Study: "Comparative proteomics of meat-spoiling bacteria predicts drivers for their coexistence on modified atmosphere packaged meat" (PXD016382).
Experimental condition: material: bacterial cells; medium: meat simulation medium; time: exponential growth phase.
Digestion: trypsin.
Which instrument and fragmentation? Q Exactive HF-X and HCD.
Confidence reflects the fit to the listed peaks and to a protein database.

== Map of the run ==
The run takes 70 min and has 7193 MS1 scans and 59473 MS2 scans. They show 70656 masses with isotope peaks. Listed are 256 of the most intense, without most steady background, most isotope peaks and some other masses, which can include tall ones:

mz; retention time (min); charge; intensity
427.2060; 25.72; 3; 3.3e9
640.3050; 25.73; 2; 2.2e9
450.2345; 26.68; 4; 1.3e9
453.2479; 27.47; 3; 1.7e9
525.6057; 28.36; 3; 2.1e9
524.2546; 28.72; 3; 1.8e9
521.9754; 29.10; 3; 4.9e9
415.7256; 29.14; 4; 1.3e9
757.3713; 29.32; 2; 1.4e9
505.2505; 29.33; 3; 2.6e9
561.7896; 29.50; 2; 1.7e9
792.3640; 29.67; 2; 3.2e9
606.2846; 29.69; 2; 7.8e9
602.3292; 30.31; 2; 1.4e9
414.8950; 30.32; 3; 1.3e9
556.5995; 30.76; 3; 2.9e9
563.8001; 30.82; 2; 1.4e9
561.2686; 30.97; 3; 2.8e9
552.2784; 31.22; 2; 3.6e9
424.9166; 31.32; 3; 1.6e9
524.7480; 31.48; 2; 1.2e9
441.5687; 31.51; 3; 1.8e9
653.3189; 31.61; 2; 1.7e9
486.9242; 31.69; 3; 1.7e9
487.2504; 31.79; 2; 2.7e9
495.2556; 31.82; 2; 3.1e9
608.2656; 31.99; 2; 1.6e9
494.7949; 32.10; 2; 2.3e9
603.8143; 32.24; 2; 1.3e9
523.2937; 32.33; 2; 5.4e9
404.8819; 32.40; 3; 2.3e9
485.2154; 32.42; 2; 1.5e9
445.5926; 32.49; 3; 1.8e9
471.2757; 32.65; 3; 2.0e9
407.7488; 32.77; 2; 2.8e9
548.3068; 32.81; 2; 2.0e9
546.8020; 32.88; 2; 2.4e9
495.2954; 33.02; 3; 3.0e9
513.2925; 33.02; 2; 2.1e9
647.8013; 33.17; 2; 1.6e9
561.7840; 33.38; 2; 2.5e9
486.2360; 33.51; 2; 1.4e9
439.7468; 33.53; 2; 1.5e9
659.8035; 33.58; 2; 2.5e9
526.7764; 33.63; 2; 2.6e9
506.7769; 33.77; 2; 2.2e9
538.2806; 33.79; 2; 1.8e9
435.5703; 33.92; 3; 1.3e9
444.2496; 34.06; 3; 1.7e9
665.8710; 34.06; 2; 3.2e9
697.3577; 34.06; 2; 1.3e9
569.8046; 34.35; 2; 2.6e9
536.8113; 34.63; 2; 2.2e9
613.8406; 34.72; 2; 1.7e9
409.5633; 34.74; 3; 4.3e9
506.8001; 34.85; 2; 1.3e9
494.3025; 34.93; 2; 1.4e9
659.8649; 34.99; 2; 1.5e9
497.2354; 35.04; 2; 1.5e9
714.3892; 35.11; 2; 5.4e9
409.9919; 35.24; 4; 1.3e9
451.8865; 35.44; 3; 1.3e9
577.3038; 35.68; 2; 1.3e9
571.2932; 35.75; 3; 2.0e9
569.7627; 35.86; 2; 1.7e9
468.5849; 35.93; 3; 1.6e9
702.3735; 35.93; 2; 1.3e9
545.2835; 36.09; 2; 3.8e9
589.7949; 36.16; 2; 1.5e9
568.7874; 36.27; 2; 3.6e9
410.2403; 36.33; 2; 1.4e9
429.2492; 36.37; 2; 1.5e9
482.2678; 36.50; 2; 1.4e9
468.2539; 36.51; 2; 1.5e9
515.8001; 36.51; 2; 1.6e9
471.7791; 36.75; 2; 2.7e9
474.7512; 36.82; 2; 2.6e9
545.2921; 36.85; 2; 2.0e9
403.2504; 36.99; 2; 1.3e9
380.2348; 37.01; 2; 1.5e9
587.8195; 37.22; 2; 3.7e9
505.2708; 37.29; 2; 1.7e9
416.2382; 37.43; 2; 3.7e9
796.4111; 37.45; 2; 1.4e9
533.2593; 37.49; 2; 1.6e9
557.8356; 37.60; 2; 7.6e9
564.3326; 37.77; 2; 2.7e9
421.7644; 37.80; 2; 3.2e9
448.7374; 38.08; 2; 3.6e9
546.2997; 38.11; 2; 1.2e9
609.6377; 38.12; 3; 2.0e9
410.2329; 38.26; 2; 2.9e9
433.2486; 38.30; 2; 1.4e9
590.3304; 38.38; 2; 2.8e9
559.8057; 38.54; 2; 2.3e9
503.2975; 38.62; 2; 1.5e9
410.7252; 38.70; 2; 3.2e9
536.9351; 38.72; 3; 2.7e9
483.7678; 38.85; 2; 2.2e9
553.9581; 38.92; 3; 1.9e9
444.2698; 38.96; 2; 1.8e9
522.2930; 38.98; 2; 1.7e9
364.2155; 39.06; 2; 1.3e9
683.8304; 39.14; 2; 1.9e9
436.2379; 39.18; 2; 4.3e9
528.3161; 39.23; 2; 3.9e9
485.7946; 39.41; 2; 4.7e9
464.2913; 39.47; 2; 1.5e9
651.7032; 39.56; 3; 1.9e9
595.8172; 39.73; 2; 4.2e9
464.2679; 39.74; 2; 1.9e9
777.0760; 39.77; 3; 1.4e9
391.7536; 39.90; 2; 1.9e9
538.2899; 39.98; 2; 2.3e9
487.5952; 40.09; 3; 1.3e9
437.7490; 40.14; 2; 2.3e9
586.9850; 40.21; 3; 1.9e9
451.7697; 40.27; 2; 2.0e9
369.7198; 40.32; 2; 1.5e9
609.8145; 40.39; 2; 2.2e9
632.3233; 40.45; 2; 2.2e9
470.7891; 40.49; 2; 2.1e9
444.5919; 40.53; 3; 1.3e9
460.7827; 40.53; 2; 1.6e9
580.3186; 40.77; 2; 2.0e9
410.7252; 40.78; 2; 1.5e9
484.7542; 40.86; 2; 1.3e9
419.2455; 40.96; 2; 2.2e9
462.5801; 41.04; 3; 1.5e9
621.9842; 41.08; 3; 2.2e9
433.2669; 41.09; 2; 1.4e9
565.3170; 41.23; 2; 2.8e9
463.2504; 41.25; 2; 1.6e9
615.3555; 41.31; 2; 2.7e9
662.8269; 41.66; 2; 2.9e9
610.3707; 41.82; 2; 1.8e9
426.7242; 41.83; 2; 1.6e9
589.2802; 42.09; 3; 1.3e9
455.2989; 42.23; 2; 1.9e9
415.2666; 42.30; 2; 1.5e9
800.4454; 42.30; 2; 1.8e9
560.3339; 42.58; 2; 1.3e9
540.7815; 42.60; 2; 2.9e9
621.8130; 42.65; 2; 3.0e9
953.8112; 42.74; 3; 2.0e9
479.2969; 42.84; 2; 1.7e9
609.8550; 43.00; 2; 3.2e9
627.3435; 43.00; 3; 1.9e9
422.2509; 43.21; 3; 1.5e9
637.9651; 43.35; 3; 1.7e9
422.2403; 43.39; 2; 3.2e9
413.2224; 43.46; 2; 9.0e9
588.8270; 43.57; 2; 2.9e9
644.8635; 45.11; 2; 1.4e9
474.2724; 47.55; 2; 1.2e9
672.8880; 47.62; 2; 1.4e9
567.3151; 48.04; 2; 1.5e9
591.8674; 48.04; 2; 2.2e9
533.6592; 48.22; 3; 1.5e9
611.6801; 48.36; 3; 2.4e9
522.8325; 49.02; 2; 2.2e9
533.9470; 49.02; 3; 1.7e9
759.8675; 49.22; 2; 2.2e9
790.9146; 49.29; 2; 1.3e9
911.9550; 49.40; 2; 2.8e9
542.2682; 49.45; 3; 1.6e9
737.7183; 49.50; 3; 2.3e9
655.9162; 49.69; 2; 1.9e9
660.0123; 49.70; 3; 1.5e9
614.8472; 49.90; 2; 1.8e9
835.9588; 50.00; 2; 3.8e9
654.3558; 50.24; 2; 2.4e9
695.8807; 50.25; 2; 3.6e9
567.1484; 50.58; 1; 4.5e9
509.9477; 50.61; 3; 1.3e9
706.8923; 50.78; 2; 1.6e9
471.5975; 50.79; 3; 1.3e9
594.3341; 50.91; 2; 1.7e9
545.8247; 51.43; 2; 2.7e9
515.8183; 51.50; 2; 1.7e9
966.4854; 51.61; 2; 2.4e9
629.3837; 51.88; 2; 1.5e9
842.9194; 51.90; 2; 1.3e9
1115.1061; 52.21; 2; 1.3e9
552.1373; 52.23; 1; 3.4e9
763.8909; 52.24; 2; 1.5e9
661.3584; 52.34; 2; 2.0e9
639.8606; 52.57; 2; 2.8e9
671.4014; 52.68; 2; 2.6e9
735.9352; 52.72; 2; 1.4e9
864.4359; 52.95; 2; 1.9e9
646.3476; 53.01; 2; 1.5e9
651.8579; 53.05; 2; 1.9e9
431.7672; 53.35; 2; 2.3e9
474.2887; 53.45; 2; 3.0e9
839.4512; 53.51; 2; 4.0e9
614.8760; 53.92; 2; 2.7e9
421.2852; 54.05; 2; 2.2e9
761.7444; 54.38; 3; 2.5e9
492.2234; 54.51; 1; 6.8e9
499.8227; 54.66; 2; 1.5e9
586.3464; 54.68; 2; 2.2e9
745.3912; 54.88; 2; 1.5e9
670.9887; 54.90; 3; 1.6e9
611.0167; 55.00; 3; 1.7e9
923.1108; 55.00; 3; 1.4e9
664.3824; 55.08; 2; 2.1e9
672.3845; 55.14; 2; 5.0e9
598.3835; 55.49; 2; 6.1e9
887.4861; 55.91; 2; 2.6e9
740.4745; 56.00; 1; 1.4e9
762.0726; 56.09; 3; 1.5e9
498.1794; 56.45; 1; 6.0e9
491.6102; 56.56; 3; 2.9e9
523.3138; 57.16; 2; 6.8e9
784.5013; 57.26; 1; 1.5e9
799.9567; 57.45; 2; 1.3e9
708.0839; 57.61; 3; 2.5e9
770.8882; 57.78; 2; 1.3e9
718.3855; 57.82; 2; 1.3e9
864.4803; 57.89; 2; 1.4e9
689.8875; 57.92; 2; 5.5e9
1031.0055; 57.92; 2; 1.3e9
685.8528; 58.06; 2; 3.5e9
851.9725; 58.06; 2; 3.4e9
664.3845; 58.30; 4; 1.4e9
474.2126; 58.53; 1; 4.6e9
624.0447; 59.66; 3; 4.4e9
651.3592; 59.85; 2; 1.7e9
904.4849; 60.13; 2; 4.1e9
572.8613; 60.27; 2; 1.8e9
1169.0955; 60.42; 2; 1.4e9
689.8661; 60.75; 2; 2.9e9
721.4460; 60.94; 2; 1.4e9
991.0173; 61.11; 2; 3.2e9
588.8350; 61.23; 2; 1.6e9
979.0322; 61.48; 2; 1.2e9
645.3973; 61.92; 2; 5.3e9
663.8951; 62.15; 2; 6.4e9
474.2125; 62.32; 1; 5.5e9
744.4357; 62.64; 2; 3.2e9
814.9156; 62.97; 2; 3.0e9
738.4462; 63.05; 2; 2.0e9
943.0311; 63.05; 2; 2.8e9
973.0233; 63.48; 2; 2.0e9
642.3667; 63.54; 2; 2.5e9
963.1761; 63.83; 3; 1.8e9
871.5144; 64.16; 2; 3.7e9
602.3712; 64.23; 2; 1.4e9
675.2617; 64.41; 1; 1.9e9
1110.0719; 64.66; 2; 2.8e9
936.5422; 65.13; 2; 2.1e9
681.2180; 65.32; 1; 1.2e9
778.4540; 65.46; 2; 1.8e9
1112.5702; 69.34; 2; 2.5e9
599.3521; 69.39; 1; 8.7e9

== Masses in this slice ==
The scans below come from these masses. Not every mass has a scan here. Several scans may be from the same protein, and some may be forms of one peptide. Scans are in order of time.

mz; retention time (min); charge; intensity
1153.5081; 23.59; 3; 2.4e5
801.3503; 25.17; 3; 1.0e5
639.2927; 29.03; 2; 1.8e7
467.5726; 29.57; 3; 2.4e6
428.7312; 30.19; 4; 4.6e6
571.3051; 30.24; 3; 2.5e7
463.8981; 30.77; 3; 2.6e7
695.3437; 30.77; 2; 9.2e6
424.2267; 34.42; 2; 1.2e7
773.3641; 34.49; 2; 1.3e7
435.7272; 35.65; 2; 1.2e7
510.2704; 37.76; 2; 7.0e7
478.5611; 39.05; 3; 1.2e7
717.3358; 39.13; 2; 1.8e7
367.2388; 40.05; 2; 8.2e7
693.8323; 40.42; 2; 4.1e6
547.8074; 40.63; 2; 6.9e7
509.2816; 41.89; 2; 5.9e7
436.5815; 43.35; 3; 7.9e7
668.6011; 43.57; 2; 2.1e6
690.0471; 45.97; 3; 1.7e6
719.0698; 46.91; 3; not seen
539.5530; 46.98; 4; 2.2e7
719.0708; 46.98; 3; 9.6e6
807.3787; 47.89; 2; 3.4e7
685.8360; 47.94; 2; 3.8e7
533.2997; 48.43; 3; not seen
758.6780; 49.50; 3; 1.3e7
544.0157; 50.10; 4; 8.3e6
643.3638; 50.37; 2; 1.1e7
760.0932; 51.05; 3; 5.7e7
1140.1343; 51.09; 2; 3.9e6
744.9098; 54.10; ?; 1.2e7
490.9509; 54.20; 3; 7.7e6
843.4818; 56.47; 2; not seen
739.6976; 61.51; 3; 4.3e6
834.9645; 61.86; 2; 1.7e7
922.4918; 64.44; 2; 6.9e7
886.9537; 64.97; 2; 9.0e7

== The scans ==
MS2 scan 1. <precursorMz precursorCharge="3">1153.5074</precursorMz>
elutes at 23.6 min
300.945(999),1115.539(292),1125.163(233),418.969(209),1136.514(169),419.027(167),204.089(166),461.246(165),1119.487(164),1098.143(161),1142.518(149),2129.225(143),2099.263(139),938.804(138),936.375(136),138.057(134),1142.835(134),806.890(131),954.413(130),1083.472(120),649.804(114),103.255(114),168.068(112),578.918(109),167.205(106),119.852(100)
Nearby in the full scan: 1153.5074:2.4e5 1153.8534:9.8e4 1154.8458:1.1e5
Fragment ions: nothing assigned
Matches: unidentified

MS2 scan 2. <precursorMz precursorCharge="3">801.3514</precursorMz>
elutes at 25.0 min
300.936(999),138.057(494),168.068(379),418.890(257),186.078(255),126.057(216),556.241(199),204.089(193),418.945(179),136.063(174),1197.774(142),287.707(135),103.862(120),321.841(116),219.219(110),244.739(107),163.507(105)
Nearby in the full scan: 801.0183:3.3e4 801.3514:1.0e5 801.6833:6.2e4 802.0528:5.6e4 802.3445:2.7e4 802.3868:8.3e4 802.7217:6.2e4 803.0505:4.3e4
Fragment ions: nothing assigned
Matches: no confident match

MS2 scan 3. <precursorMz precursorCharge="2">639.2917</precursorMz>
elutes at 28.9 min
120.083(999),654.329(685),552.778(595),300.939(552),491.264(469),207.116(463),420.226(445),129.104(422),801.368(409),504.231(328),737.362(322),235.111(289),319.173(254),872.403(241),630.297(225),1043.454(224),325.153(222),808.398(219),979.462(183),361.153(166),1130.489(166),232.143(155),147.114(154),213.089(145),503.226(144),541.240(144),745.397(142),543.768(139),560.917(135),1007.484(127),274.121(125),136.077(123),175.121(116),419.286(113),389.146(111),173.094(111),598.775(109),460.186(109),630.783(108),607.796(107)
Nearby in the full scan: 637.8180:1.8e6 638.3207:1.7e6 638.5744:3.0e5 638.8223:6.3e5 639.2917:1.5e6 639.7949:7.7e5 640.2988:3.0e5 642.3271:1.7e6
Fragment ions: 120.083 Imm-F, 654.329 y6+, 491.264 y5+, 207.116 a2+, 420.226 y4+, 801.368 y7+, 737.362 y7-CH4SO+, 235.111 b2+, 319.173 y3+, 872.403 y8+, 232.143 y2+, 274.121 b3-H2O+, 136.077 Imm-Y, 175.121 y1+, 389.146 b4-NH3+, 173.094 AT internal, 460.186 b5-NH3+, 630.783 precursor-NH3++
Matches: {"FSGNAM[Oxidation]YATSGR": "99%"}
From: lipoate--protein ligase (CKN69_08190, A0A2R7ZZB9)

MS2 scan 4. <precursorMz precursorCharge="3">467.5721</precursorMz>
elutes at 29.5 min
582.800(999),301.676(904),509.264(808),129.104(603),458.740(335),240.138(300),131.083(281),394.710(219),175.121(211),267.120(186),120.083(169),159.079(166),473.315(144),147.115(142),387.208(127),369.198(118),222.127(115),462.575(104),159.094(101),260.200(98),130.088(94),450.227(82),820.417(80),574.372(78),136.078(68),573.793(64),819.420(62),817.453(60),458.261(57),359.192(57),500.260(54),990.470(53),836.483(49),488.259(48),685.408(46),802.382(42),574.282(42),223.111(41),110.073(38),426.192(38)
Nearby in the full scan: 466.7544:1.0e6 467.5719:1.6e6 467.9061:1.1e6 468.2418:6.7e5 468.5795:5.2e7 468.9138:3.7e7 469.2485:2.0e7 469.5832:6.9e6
Fragment ions: nothing assigned
Matches: none found

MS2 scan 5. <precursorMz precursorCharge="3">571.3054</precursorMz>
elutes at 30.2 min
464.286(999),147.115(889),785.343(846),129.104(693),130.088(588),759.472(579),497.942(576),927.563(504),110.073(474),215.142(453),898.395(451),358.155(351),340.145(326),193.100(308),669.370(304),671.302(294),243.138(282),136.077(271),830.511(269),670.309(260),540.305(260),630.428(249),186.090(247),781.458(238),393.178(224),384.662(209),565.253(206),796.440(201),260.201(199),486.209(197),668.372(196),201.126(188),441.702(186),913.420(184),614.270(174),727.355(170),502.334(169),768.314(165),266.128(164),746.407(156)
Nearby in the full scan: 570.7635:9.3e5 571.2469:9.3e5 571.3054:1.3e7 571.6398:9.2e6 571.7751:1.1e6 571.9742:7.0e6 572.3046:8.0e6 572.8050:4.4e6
Fragment ions: 464.286 y8++, 147.115 y1+, 785.343 b7+, 129.104 y1-H2O+, 130.088 y1-NH3+, 759.472 y6+, 497.942 y13+++, 927.563 y8+, 110.073 Imm-H, 215.142 EL-CO internal, 358.155 b3+, 340.145 b3-H2O+, 193.100 a2+, 669.370 y12-NH3++, 671.302 b6+, 243.138 EL internal, 136.077 Imm-Y, 830.511 y7+, 670.309 b12++, 630.428 y5+, 186.090 QG internal, 393.178 b7++, 384.662 b7-NH3++, 260.201 y2+, 668.372 PAEKEL internal, 441.702 b8++, 614.270 b5+, 502.334 y4+, 768.314 b7-NH3+, 266.128 HQ internal, 746.407 y13++
Matches: {"GYHQQGNPAEKELIK": "99%"}
From: 4-hydroxy-tetrahydrodipicolinate reductase (dapB, A0AAW8RC32)

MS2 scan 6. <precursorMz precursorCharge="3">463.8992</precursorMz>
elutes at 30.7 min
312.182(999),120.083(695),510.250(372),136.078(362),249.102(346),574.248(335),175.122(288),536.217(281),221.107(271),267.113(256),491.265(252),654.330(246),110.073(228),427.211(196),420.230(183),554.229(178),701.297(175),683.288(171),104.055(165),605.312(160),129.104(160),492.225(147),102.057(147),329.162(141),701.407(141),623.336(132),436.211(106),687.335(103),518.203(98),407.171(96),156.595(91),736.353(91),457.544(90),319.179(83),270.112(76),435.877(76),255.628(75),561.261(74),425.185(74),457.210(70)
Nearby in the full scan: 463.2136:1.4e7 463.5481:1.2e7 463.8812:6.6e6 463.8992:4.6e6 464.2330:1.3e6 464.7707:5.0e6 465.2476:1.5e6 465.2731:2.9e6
Compared with scan 3, the neutral mass is about 112.11 Da heavier. Shared peaks include that scan's y1+, y3+, y5+ and y6+.
Fragment ions: 120.083 Imm-F, 136.078 Imm-Y, 175.122 y1+, 491.265 y5+, 654.330 y6+, 420.230 b4+, 104.055 Imm-M, 605.312 b6+, 736.353 b7+, 319.179 y3+
Matches: {"KFSGNAMYATSGR": "99%"}
From: lipoate--protein ligase (CKN69_08190, A0A2R7ZZB9)
Further peaks fit a co-eluting peptide: EHGTEFLM[Oxidation]DHR (3+, m/z 463.21): 267.113 b2+, 312.182 y2+, 425.185 b4+, 427.211 y3+, 554.229 b5+, 574.248 y4+, 687.335 y5+, 701.297 b6+

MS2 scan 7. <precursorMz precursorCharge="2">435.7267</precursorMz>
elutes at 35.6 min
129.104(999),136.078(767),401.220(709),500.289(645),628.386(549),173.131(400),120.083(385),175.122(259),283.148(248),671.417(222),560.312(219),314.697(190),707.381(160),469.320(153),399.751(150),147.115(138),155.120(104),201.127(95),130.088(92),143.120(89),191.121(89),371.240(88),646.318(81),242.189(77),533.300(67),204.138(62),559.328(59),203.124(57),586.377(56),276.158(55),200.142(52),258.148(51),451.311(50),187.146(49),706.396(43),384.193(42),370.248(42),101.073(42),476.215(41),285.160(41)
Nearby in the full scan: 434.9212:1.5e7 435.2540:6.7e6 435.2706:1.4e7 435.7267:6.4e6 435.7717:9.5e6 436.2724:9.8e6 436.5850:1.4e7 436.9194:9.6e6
Fragment ions: 136.078 Imm-Y, 120.083 Imm-F, 283.148 a2+, 560.312 y5+, 707.381 y6+, 147.115 y1+, 130.088 y1-NH3+, 276.158 y2+, 258.148 y2-H2O+
Matches: {"YFGNIEK": "98%"}
From: lipoate--protein ligase (CKN69_08190, A0A2R7ZZB9)

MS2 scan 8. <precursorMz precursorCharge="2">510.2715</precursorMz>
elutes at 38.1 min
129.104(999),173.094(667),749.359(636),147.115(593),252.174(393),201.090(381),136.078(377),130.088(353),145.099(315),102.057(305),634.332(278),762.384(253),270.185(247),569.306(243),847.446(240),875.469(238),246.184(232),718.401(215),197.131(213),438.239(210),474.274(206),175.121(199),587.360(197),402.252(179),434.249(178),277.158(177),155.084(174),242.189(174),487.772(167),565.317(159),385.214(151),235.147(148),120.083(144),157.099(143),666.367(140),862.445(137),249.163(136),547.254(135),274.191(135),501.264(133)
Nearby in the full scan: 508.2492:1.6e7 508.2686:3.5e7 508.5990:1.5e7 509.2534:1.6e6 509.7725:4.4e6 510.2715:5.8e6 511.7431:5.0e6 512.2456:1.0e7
Fragment ions: 173.094 b2+, 145.099 a2+, 102.057 Imm-E, 847.446 y7+, 718.401 y6+, 474.274 y4+, 175.121 y1+, 587.360 y5+, 155.084 b2-H2O+, 274.191 y2+, 501.264 precursor-H2O++
Matches: {"TAEMIAEVR": "99%"}
From: 4-hydroxy-tetrahydrodipicolinate reductase (dapB, A0AAW8RC32)

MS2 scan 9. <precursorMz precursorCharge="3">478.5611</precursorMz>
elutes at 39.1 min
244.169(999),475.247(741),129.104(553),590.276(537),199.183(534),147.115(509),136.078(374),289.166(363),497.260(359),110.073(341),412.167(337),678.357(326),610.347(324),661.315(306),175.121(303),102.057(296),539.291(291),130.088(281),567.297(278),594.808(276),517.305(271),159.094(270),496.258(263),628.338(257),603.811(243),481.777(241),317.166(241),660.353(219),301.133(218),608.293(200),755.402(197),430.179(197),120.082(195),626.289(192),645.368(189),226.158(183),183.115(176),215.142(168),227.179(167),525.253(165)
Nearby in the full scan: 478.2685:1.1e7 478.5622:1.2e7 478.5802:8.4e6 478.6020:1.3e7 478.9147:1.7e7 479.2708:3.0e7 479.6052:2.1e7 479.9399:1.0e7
Fragment ions: 475.247 y3+, 590.276 y4+, 136.078 Imm-Y, 289.166 y2+, 110.073 Imm-H, 412.167 b3-H2O+, 661.315 y5+, 175.121 y1+, 102.057 a1+, 159.094 Imm-W, 430.179 b3+, 525.253 b4-H2O+
Matches: {"EYHLTEADWNR": "99%"}
From: lipoate--protein ligase (CKN69_08190, A0A2R7ZZB9)

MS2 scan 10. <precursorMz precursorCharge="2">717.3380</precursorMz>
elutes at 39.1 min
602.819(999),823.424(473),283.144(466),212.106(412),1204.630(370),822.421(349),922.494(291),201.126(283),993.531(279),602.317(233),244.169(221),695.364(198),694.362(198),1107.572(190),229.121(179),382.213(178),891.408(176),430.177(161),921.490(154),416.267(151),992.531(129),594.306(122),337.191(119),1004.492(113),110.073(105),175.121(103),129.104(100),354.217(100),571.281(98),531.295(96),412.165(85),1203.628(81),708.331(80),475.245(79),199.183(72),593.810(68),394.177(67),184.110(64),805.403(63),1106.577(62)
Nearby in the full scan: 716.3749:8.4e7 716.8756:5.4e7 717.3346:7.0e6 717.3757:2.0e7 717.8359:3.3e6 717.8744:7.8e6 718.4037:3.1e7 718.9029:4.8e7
Same neutral mass as scan 9, at another charge and at about the same time. The peaks in common include that scan's b3+, y1+ and y3+.
Fragment ions: 891.408 y7+, 430.177 b3+, 1004.492 y8+, 110.073 Imm-H, 175.121 y1+, 571.281 y9++, 412.165 b3-H2O+, 708.331 precursor-H2O++, 475.245 y3+
Matches: {"EYHLTEADWNR": "90%"}
From: lipoate--protein ligase (CKN69_08190, A0A2R7ZZB9)
Further peaks fit a co-eluting peptide: VEPNAVQYDLQR (2+, m/z 716.37): 229.121 b2+, 416.267 y3+, 531.295 y4+, 694.362 y5+, 822.421 y6+, 921.490 y7+, 992.531 y8+, 1106.577 y9+, 1203.628 y10+

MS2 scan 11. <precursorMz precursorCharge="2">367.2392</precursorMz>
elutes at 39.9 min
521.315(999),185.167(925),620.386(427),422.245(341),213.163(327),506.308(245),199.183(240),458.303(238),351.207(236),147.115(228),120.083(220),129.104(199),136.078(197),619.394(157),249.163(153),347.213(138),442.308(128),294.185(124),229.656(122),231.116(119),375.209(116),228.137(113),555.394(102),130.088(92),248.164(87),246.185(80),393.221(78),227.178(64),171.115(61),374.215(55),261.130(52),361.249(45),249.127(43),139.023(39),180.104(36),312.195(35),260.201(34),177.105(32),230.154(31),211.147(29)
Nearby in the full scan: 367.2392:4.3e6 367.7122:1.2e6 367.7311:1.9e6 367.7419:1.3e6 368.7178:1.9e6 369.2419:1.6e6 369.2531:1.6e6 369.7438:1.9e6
Fragment ions: 521.315 y5+, 185.167 a2+, 620.386 y6+, 422.245 y4+, 213.163 b2+, 351.207 y3+, 147.115 y1+, 120.083 Imm-F, 129.104 y1-H2O+, 294.185 y2+, 375.209 VAGF internal, 228.137 VAG internal, 130.088 y1-NH3+, 171.115 VA internal
Matches: {"IVVAGFK": "99%"}
From: 4-hydroxy-tetrahydrodipicolinate reductase (dapB, A0AAW8RC32)

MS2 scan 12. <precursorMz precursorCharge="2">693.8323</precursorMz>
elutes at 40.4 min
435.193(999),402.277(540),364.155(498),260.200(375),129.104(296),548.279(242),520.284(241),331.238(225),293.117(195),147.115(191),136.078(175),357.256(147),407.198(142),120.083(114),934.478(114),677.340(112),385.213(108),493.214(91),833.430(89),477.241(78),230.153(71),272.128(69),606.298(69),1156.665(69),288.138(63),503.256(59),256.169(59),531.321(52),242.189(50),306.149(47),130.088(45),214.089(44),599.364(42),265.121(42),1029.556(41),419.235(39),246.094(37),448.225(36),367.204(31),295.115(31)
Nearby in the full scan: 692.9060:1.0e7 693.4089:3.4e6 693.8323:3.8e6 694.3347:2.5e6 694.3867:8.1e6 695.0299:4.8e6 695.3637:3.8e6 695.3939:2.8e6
Fragment ions: 129.104 y1-H2O+, 147.115 y1+, 120.083 Imm-F, 934.478 y9+, 677.340 y6+, 493.214 y4+, 833.430 y8+, 606.298 y5+, 288.138 b3-H2O+, 306.149 b3+, 130.088 y1-NH3+
Matches: {"ASFM[Oxidation]TGVALGC[Carbamidomethyl]EK": "99%"}
From: 4-hydroxy-tetrahydrodipicolinate reductase (dapB, A0AAW8RC32)

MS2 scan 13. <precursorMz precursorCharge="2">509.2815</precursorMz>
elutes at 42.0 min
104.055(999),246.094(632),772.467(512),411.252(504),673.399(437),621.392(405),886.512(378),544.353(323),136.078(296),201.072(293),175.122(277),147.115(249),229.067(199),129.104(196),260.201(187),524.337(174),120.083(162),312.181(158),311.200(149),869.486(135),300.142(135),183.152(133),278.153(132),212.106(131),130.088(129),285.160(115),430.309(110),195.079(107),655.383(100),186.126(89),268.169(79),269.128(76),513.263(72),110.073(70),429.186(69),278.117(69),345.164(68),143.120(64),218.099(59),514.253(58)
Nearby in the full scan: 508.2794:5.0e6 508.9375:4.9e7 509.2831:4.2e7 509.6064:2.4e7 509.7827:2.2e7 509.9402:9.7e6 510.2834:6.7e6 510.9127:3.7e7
Fragment ions: 104.055 Imm-M, 246.094 b2+, 772.467 y7+, 673.399 y6+, 886.512 y8+, 544.353 y5+, 147.115 y1+, 229.067 b2-NH3+, 129.104 y1-H2O+, 260.201 y2+, 869.486 y8-NH3+, 130.088 y1-NH3+, 285.160 NGL internal, 430.309 y4+, 655.383 y6-H2O+, 345.164 b3+, 218.099 a2+
Matches: {"MNVENGLLK": "99%"}
From: lipoate--protein ligase (CKN69_08190, A0A2R7ZZB9)
Further peaks fit a co-eluting peptide: NPGIMYNNPIVHR (3+, m/z 508.94): 175.122 y1+, 212.106 b2+, 269.128 b3+, 312.181 y2+, 411.252 y3+, 524.337 y4+, 621.392 y5+

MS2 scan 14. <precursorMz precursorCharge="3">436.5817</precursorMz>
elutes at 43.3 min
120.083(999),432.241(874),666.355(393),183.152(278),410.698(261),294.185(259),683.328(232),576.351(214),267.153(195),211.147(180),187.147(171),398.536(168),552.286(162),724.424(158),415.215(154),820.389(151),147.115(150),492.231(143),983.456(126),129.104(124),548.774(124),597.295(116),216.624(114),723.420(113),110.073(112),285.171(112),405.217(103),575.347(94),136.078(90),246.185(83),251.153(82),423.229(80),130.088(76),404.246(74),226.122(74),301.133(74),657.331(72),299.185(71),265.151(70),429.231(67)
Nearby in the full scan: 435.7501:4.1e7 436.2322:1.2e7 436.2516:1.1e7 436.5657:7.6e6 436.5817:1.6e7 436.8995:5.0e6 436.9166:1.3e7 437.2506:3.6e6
Fragment ions: 120.083 Imm-F, 432.241 b3+, 666.355 y6+, 294.185 y2+, 415.215 b3-NH3+, 147.115 y1+, 129.104 y1-H2O+, 216.624 b3++, 285.171 b2+, 405.217 y3-H2O+, 423.229 y3+, 130.088 y1-NH3+, 404.246 a3+, 265.151 b4++
Matches: {"QRFPIGSVEFK": "99%"}
From: lipoate--protein ligase (CKN69_08190, A0A2R7ZZB9)
Further peaks fit a co-eluting peptide: LPLYHMDVYR (3+, m/z 436.23): 211.147 b2+, 552.286 y4+, 683.328 y5+, 820.389 y6+, 983.456 y7+

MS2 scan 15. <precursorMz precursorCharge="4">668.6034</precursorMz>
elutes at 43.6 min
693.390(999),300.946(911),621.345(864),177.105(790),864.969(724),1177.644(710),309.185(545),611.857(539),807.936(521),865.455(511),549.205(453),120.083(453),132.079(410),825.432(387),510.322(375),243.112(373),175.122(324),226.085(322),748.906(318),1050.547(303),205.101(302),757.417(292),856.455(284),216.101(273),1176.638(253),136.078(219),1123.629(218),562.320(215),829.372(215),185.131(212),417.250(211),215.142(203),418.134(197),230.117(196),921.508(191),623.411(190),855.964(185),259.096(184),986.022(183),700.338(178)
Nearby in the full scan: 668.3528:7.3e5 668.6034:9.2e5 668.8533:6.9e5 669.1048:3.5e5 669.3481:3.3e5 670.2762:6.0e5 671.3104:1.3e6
Fragment ions: 693.390 y11++, 864.969 y14++, 611.857 y10++, 807.936 y13++, 510.322 y4+, 243.112 b2+, 175.122 y1+, 226.085 b2-NH3+, 748.906 y12-NH3++, 1050.547 y17++, 757.417 y12++, 856.455 y14-NH3++, 216.101 NT internal, 136.078 Imm-Y, 1123.629 y9+, 562.320 y9++, 829.372 b7+, 215.142 TI internal, 230.117 TQ internal, 921.508 y15++, 623.411 y5+, 855.964 y14-H2O++, 259.096 EE internal, 986.022 y16++, 700.338 b6+
Matches: {"NQNTIEEINTQYVEENKIHVVR with an M+1 precursor": "99%"}
From: lipoate--protein ligase (CKN69_08190, A0A2R7ZZB9)

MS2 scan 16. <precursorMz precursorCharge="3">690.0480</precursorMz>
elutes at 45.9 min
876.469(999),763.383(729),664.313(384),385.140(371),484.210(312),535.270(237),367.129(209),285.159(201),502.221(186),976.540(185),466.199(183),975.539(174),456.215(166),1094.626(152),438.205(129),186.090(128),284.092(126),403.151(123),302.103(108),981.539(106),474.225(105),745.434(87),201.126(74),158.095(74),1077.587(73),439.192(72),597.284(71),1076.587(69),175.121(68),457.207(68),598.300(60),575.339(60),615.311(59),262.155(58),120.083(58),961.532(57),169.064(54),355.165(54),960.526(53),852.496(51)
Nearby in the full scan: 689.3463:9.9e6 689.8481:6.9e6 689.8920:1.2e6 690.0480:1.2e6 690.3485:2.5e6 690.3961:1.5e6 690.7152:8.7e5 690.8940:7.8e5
Fragment ions: 745.434 y7+, 158.095 y1-NH3+, 175.121 y1+, 120.083 Imm-F, 961.532 b9+, 960.526 y10+
Matches: {"GLVAHQQVQFGSAGEGLTIR": "40%", "none of these": "60%"}
From: 4-hydroxy-tetrahydrodipicolinate reductase (dapB, A0AAW8RC32), if the peptide is right

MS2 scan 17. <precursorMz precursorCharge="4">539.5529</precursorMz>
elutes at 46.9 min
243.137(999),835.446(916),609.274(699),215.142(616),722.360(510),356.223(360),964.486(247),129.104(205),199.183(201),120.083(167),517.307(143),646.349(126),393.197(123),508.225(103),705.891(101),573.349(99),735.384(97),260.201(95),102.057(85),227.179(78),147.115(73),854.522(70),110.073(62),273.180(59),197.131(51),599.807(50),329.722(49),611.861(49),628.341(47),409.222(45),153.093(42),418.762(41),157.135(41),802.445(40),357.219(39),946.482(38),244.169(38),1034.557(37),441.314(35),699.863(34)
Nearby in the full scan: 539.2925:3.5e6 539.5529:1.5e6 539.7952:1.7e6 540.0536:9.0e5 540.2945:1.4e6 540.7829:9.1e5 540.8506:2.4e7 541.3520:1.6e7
Fragment ions: 129.104 y1-H2O+, 120.083 Imm-F, 517.307 y5+, 646.349 y6+, 705.891 b13++, 573.349 b5+, 735.384 y14++, 260.201 y2+, 102.057 Imm-E, 147.115 y1+, 110.073 Imm-H, 599.807 y11++, 611.861 b11++, 628.341 y6-H2O+, 802.445 y8+, 699.863 y13++
Matches: {"FTKPVIASLHQMGVEGAELK": "99%"}
From: lipoate--protein ligase (CKN69_08190, A0A2R7ZZB9)

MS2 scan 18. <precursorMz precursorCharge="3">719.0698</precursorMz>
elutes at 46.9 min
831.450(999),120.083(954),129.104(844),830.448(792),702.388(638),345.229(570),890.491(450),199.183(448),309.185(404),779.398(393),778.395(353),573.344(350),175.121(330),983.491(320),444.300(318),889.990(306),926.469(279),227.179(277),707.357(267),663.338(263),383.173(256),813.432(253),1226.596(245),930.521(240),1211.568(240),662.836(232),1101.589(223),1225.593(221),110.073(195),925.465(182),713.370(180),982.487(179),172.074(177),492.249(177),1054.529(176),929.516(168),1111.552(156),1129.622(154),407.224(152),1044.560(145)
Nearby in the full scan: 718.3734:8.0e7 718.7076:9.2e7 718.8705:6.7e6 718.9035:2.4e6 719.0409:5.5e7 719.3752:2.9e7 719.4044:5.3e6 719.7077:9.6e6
Fragment ions: 120.083 Imm-F, 890.491 y17++ M+1, 573.344 b5+, 889.990 y17++, 110.073 Imm-H, 713.370 precursor-NH3+++
Matches: {"FTKPVIASLHQMGVEGAELK": "60%", "none of these": "40%"}
From: lipoate--protein ligase (CKN69_08190, A0A2R7ZZB9), if the peptide is right

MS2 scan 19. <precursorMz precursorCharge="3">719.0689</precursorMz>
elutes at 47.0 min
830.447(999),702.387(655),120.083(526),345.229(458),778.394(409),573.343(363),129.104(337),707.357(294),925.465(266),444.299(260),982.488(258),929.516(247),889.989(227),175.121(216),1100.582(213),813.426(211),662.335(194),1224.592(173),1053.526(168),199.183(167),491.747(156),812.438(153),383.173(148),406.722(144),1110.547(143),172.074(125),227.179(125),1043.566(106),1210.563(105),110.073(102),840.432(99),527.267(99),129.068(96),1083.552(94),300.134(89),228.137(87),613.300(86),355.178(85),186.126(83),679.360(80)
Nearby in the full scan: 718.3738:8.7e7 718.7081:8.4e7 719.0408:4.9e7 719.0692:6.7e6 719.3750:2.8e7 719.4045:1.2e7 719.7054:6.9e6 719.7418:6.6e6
Fragment ions: 120.083 Imm-F, 573.343 b5+, 889.989 y17++, 110.073 Imm-H
Matches: {"FTKPVIASLHQMGVEGAELK": "60%", "none of these": "40%"}
From: lipoate--protein ligase (CKN69_08190, A0A2R7ZZB9), if the peptide is right

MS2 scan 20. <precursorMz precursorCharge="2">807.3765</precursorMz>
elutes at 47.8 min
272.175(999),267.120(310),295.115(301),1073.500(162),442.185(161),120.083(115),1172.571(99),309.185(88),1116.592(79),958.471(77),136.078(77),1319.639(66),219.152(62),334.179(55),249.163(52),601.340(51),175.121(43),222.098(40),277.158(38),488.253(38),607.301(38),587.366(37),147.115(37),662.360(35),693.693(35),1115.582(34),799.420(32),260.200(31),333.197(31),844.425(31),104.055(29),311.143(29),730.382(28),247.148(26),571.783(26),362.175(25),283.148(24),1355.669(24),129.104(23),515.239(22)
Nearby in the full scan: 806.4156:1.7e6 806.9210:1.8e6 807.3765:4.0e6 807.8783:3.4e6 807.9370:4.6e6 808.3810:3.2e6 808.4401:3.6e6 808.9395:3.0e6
Fragment ions: 272.175 y2+, 267.120 a2+, 295.115 b2+, 1073.500 y9+, 442.185 b3+, 120.083 Imm-F, 1172.571 y10+, 958.471 y8+, 136.078 Imm-Y, 1319.639 y11+, 219.152 FV-CO internal, 601.340 y5+, 175.121 y1+, 488.253 y4+, 844.425 y7+, 104.055 Imm-M, 311.143 YF internal, 730.382 y6+, 247.148 FV internal, 362.175 FVD internal, 283.148 YF-CO internal
Matches: {"MYFVDNNEITDPR": "99%"}
From: lipoate--protein ligase (CKN69_08190, A0A2R7ZZB9)

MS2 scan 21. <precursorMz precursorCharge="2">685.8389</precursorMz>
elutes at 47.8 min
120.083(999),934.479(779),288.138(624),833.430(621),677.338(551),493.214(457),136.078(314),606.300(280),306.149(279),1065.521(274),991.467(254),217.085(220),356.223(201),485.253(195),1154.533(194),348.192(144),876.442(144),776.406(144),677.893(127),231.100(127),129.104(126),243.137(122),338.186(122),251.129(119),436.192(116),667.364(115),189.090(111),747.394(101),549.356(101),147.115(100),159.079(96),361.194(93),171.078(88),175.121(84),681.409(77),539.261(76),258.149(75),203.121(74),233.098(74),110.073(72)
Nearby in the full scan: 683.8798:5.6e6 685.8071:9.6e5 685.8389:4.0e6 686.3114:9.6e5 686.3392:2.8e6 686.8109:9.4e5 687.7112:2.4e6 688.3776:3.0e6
Compared with scan 12, the neutral mass is about 15.99 Da lighter. Recurring here: scan 12's b3+, y1+, y4+, y5+, y6+, y8+ and y9+.
Fragment ions: 120.083 Imm-F, 934.479 y9+, 288.138 b3-H2O+, 833.430 y8+, 677.338 y6+, 493.214 y4+, 606.300 y5+, 306.149 b3+, 1065.521 y10+, 776.406 y7+, 129.104 y1-H2O+, 436.192 y3+, 147.115 y1+, 159.079 b2+, 258.149 y2-H2O+, 233.098 MT internal
Matches: {"ASFMTGVALGC[Carbamidomethyl]EK": "99%"}
From: 4-hydroxy-tetrahydrodipicolinate reductase (dapB, A0AAW8RC32)

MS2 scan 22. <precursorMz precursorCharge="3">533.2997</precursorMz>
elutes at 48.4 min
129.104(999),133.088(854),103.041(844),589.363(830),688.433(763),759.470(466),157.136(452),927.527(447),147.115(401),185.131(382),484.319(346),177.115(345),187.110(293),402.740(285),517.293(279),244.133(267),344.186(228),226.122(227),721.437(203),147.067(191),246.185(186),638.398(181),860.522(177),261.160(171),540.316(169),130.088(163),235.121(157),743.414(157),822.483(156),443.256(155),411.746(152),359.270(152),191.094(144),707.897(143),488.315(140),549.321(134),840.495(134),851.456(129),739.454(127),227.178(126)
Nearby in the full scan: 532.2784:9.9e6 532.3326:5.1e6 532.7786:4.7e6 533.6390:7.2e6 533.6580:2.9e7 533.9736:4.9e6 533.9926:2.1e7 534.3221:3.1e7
Fragment ions: nothing assigned
Matches: no peptide assigned

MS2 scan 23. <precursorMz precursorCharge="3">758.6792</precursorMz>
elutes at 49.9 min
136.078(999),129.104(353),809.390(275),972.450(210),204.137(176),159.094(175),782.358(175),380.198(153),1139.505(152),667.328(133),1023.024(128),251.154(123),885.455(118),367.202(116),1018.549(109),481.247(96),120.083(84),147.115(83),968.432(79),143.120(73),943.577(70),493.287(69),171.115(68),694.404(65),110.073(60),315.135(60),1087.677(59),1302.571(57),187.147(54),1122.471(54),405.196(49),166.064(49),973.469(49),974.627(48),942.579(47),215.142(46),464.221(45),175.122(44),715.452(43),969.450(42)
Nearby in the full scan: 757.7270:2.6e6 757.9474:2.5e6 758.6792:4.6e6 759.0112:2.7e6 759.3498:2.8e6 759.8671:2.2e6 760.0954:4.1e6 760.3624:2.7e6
Fragment ions: 136.078 Imm-Y, 129.104 y1-H2O+, 809.390 b7+, 972.450 b8+, 204.137 y2+, 159.094 Imm-W, 782.358 y6+, 380.198 b3+, 1139.505 y9+, 667.328 y5+, 251.154 b2+, 367.202 y3+, 481.247 y4+, 147.115 y1+, 968.432 y7+, 493.287 b4+, 110.073 Imm-H, 1302.571 y10+, 1122.471 y9-NH3+, 405.196 b7++, 464.221 y4-NH3+
Matches: {"IHEISNDYYGNWDWNYGK": "99%"}
From: lipoate--protein ligase (CKN69_08190, A0A2R7ZZB9)

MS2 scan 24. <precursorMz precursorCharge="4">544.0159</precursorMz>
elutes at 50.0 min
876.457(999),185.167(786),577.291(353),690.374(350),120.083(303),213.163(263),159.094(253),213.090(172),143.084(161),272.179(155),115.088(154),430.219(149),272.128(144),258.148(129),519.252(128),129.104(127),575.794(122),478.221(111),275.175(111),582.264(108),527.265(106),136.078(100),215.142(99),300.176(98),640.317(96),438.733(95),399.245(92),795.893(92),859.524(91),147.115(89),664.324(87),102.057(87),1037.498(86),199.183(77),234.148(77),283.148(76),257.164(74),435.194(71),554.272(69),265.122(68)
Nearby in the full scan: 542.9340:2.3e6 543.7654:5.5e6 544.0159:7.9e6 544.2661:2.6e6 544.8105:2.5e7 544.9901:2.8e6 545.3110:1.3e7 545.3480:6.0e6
Fragment ions: 120.083 Imm-F, 143.084 b2+, 115.088 a2+, 272.128 b3+, 258.148 y2-NH3+, 519.252 y8++, 129.104 y1-H2O+, 575.794 y9++, 275.175 y2+, 582.264 b5+, 527.265 y4+, 136.078 Imm-Y, 640.317 y10++, 795.893 y13++, 147.115 y1+, 664.324 y5+, 102.057 Imm-E, 1037.498 y8+, 257.164 y2-H2O+, 435.194 b4+, 554.272 a5+
Matches: {"AAEYFPDVEIMELHHDQK with an M+1 precursor": "99%"}
From: 4-hydroxy-tetrahydrodipicolinate reductase (dapB, A0AAW8RC32)

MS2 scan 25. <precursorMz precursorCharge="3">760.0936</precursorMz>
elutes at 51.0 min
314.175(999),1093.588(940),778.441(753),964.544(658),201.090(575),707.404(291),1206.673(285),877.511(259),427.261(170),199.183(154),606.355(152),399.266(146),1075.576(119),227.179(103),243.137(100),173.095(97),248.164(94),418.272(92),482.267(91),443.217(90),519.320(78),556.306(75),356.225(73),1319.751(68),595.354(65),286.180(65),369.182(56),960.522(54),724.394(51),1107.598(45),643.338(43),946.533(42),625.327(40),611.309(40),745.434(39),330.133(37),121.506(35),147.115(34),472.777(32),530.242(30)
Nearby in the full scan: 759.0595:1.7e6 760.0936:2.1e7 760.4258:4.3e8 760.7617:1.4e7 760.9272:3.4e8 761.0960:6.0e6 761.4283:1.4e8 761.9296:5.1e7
Fragment ions: 960.522 y10+, 1107.598 y11+, 745.434 y7+, 472.777 b9++
Matches: {"LPGLVAHQQVQFGSAGEGLTIR": "60%", "none of these": "40%"}
From: 4-hydroxy-tetrahydrodipicolinate reductase (dapB, A0AAW8RC32), if the peptide is right

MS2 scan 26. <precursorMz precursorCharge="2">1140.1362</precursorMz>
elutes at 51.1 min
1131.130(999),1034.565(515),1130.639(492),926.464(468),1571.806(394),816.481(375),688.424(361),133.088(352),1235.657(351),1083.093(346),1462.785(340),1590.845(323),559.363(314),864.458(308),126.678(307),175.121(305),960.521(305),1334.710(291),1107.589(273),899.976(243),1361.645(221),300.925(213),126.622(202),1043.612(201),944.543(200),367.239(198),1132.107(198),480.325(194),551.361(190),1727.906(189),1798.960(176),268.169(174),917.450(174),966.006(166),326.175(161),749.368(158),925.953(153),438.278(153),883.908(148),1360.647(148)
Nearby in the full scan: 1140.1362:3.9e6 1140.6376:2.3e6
Fragment ions: 1131.130 precursor-NH3++, 1034.565 y20++, 1130.639 precursor-H2O++, 816.481 b8+, 688.424 b7+, 1235.657 y12+, 1083.093 y21++, 1462.785 b14+, 1590.845 b16+, 559.363 y5+, 864.458 y16++, 175.121 y1+, 960.521 y10+, 1334.710 y13+, 1107.589 y11+, 899.976 y17++, 1043.612 b10+, 944.543 b9+, 367.239 PGLV internal, 480.325 b5+, 551.361 b6+, 1727.906 y16+, 268.169 b3+, 438.278 PGLVA internal
Matches: {"LPGLVAHQQVQFGSAGEGLTIR with an M+1 precursor": "98%"}
From: 4-hydroxy-tetrahydrodipicolinate reductase (dapB, A0AAW8RC32)

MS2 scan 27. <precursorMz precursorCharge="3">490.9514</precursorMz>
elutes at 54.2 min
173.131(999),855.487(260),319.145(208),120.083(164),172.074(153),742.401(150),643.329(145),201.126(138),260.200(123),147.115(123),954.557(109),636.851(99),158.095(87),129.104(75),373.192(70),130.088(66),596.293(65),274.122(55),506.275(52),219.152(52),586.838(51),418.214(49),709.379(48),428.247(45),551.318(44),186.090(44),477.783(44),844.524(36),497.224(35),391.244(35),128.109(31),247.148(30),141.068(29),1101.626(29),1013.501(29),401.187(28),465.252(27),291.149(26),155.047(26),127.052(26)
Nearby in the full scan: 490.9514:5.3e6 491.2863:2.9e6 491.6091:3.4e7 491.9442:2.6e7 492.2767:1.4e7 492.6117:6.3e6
Fragment ions: 260.200 y2+, 147.115 y1+, 158.095 a2+, 129.104 y1-H2O+, 130.088 y1-NH3+, 586.838 y10++, 186.090 b2+, 844.524 y7+
Matches: {"NAINDVLEKVDIK": "90%"}
From: lipoate--protein ligase (CKN69_08190, A0A2R7ZZB9)
Further peaks fit a co-eluting peptide: SLGNFVLVHDMIK (3+, m/z 491.61): 201.126 b2+, 391.244 y3+, 506.275 y4+, 643.329 y5+, 742.401 y6+, 855.487 y7+, 954.557 y8+, 1101.626 y9+

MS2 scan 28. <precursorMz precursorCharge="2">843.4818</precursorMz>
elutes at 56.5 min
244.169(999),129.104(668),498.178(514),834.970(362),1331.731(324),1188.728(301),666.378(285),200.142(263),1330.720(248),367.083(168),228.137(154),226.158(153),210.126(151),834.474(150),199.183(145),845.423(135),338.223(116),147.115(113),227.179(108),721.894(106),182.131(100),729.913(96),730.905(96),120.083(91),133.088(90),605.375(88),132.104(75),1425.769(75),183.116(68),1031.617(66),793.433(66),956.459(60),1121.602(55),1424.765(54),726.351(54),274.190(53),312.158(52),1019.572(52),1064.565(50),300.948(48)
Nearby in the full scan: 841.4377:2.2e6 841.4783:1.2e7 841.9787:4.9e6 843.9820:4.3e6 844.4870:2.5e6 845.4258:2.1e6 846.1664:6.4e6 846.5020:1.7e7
Fragment ions: 244.169 y2+, 129.104 y1-H2O+, 834.970 precursor-NH3++, 1331.731 y11+ M+1, 200.142 a2+, 1330.720 y11+, 228.137 b2+, 226.158 y2-H2O+, 210.126 b2-H2O+, 834.474 precursor-H2O++, 338.223 b3-H2O+, 147.115 y1+, 721.894 b12++, 729.913 y12++, 120.083 Imm-F, 605.375 y5+, 1425.769 b12-NH3+, 1424.765 b12-H2O+, 726.351 PDVWID internal, 312.158 PDV internal, 1019.572 y8+, 1064.565 b9-NH3+
Matches: {"QVKPDVWIDFTIPK": "90%"}
From: 4-hydroxy-tetrahydrodipicolinate reductase (dapB, A0AAW8RC32)

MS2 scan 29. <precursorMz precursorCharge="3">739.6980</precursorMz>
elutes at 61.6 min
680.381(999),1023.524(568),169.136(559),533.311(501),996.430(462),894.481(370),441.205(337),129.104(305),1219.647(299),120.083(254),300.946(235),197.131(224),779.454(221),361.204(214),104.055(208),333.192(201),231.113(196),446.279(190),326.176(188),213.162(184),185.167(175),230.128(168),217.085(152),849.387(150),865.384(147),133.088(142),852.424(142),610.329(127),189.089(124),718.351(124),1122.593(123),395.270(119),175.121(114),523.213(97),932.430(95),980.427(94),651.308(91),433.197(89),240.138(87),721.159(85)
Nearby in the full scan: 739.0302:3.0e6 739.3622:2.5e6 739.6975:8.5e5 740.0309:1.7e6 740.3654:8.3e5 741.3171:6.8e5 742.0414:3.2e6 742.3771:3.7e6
Fragment ions: nothing assigned
Matches: unassigned

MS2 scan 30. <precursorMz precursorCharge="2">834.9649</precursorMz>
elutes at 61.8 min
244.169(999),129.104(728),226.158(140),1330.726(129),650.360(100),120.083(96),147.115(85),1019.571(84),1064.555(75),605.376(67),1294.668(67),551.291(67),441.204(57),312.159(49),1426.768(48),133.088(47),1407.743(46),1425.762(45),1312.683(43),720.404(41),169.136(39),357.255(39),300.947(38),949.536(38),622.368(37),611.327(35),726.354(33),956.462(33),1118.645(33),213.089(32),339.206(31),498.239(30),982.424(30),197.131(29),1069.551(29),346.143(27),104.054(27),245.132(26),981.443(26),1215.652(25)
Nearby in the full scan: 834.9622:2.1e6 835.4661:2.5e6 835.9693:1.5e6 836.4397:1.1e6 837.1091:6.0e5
Against scan 28, the neutral mass is about 17.03 Da lighter. Shared peaks include scan 28's y1+, y2+, y5+, y8+ and y11+.
Fragment ions: 244.169 y2+, 129.104 y1-H2O+, 226.158 y2-H2O+, 1330.726 y11+, 650.360 b6+, 120.083 Imm-F, 147.115 y1+, 1019.571 y8+, 1064.555 b9+, 605.376 y5+, 1294.668 b11-H2O+, 551.291 b5+, 312.159 PDV internal, 1426.768 b12+ M+1, 1407.743 b12-H2O+, 1425.762 b12+, 1312.683 b11+, 720.404 y6+, 357.255 y3+, 949.536 b8+, 622.368 a6+, 611.327 PDVWI internal, 726.354 PDVWID internal, 1118.645 y9+, 213.089 PD internal, 339.206 b3+, 498.239 PDVW internal, 1215.652 y10-H2O+
Matches: {"[Gln->pyro-Glu]-QVKPDVWIDFTIPK": "99%"}
From: 4-hydroxy-tetrahydrodipicolinate reductase (dapB, A0AAW8RC32)

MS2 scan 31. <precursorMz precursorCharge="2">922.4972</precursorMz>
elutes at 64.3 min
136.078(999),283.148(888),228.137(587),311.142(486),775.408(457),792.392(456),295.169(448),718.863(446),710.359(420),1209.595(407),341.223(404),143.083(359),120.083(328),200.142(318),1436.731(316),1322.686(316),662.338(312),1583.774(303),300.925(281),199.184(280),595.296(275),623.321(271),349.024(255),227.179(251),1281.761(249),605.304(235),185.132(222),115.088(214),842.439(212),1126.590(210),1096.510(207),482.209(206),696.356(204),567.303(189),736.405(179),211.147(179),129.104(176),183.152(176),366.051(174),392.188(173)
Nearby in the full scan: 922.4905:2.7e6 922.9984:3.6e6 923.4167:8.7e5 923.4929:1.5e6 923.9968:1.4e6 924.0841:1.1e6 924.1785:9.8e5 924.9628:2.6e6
Fragment ions: 136.078 Imm-Y, 283.148 a2+, 228.137 NI internal, 311.142 b2+, 775.408 b13++, 295.169 y2+, 718.863 b12++, 710.359 b12-NH3++, 1209.595 b10+, 341.223 LLN internal, 120.083 Imm-F, 200.142 NI-CO internal, 1436.731 b12+, 1322.686 b11+, 199.184 LL-CO internal, 595.296 b5+, 227.179 LL internal, 605.304 b10++, 1096.510 b9+, 482.209 b4+, 567.303 a5+
Matches: {"YFGNIEKEDLLNLIY": "90%"}
From: lipoate--protein ligase (CKN69_08190, A0A2R7ZZB9)

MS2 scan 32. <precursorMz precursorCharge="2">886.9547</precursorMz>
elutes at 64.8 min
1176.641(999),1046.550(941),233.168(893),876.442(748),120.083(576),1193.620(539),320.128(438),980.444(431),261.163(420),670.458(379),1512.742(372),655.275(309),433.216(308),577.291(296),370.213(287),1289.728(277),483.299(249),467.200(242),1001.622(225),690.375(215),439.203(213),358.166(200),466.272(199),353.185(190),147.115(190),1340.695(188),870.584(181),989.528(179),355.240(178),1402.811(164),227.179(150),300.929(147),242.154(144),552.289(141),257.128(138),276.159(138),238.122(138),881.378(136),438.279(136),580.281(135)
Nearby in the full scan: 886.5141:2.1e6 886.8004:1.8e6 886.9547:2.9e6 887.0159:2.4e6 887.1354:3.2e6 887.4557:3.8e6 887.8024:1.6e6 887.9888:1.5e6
Fragment ions: 1046.550 y10+, 233.168 a2+, 876.442 y8+, 120.083 Imm-F, 1193.620 y11+, 320.128 FGD internal, 261.163 b2+, 1512.742 y14+, 433.216 b4+, 577.291 y5+, 467.200 FGDF internal, 690.375 y6+, 147.115 y1+, 1340.695 y12+, 989.528 y9+, 552.289 a5+, 276.159 y2+, 580.281 b5+
Matches: {"IFGDFFGLGEISDVEK": "99%"}
From: lipoate--protein ligase (CKN69_08190, A0A2R7ZZB9)

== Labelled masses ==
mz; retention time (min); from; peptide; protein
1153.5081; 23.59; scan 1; no label; -
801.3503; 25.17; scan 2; no label; -
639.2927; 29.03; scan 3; FSGNAM[Oxidation]YATSGR; lipoate--protein ligase (A0A2R7ZZB9)
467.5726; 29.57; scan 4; no label; -
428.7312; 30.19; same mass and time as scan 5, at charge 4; GYHQQGNPAEKELIK; dapB
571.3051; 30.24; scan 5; GYHQQGNPAEKELIK; dapB
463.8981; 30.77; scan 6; KFSGNAMYATSGR; lipoate--protein ligase (A0A2R7ZZB9)
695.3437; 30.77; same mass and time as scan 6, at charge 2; KFSGNAMYATSGR; lipoate--protein ligase (A0A2R7ZZB9)
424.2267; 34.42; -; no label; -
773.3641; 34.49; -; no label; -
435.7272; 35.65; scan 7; YFGNIEK; lipoate--protein ligase (A0A2R7ZZB9)
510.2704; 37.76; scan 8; TAEMIAEVR; dapB
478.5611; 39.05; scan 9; EYHLTEADWNR; lipoate--protein ligase (A0A2R7ZZB9)
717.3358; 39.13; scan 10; EYHLTEADWNR; lipoate--protein ligase (A0A2R7ZZB9)
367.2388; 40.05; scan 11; IVVAGFK; dapB
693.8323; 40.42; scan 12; ASFM[Oxidation]TGVALGC[Carbamidomethyl]EK; dapB
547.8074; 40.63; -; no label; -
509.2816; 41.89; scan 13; MNVENGLLK; lipoate--protein ligase (A0A2R7ZZB9)
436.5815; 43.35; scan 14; QRFPIGSVEFK; lipoate--protein ligase (A0A2R7ZZB9)
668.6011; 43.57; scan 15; NQNTIEEINTQYVEENKIHVVR with an M+1 precursor; lipoate--protein ligase (A0A2R7ZZB9)
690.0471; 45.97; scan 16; GLVAHQQVQFGSAGEGLTIR (only a guess); dapB, if the peptide is right
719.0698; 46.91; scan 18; FTKPVIASLHQMGVEGAELK (uncertain); lipoate--protein ligase (A0A2R7ZZB9), if the peptide is right
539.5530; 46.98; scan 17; FTKPVIASLHQMGVEGAELK; lipoate--protein ligase (A0A2R7ZZB9)
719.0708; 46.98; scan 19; FTKPVIASLHQMGVEGAELK (uncertain); lipoate--protein ligase (A0A2R7ZZB9), if the peptide is right
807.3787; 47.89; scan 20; MYFVDNNEITDPR; lipoate--protein ligase (A0A2R7ZZB9)
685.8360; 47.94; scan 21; ASFMTGVALGC[Carbamidomethyl]EK; dapB
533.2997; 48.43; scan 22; no label; -
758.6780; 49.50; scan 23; IHEISNDYYGNWDWNYGK; lipoate--protein ligase (A0A2R7ZZB9)
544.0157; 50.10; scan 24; AAEYFPDVEIMELHHDQK with an M+1 precursor; dapB
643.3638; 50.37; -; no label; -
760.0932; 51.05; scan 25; LPGLVAHQQVQFGSAGEGLTIR (uncertain); dapB, if the peptide is right
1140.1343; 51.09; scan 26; LPGLVAHQQVQFGSAGEGLTIR with an M+1 precursor; dapB
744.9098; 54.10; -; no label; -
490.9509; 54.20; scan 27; NAINDVLEKVDIK; lipoate--protein ligase (A0A2R7ZZB9)
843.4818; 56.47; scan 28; QVKPDVWIDFTIPK; dapB
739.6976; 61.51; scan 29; no label; -
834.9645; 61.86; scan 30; [Gln->pyro-Glu]-QVKPDVWIDFTIPK; dapB
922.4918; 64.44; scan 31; YFGNIEKEDLLNLIY; lipoate--protein ligase (A0A2R7ZZB9)
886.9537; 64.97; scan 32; IFGDFFGLGEISDVEK; lipoate--protein ligase (A0A2R7ZZB9)

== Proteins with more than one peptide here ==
- Scans 3, 6, 7, 9, 10, 13, 14, 15, 17, 20, 23, 27, 31 and 32: 13 peptides of lipoate--protein ligase (CKN69_08190, A0A2R7ZZB9). These scans cover residues 1-13, 47-68, 102-121, 132-144, 221-249, 259-278, 282-297, 307-319 and 321-335 of its 335 residues. Scans 18 and 19 may belong here too.
- Scans 5, 8, 11, 12, 21, 24, 26, 28 and 30: 7 peptides of 4-hydroxy-tetrahydrodipicolinate reductase (dapB, A0AAW8RC32). These scans cover residues 4-10, 65-78, 140-157, 168-191, 208-229 and 236-248 of its 263 residues. Scans 16 and 25 may belong here too.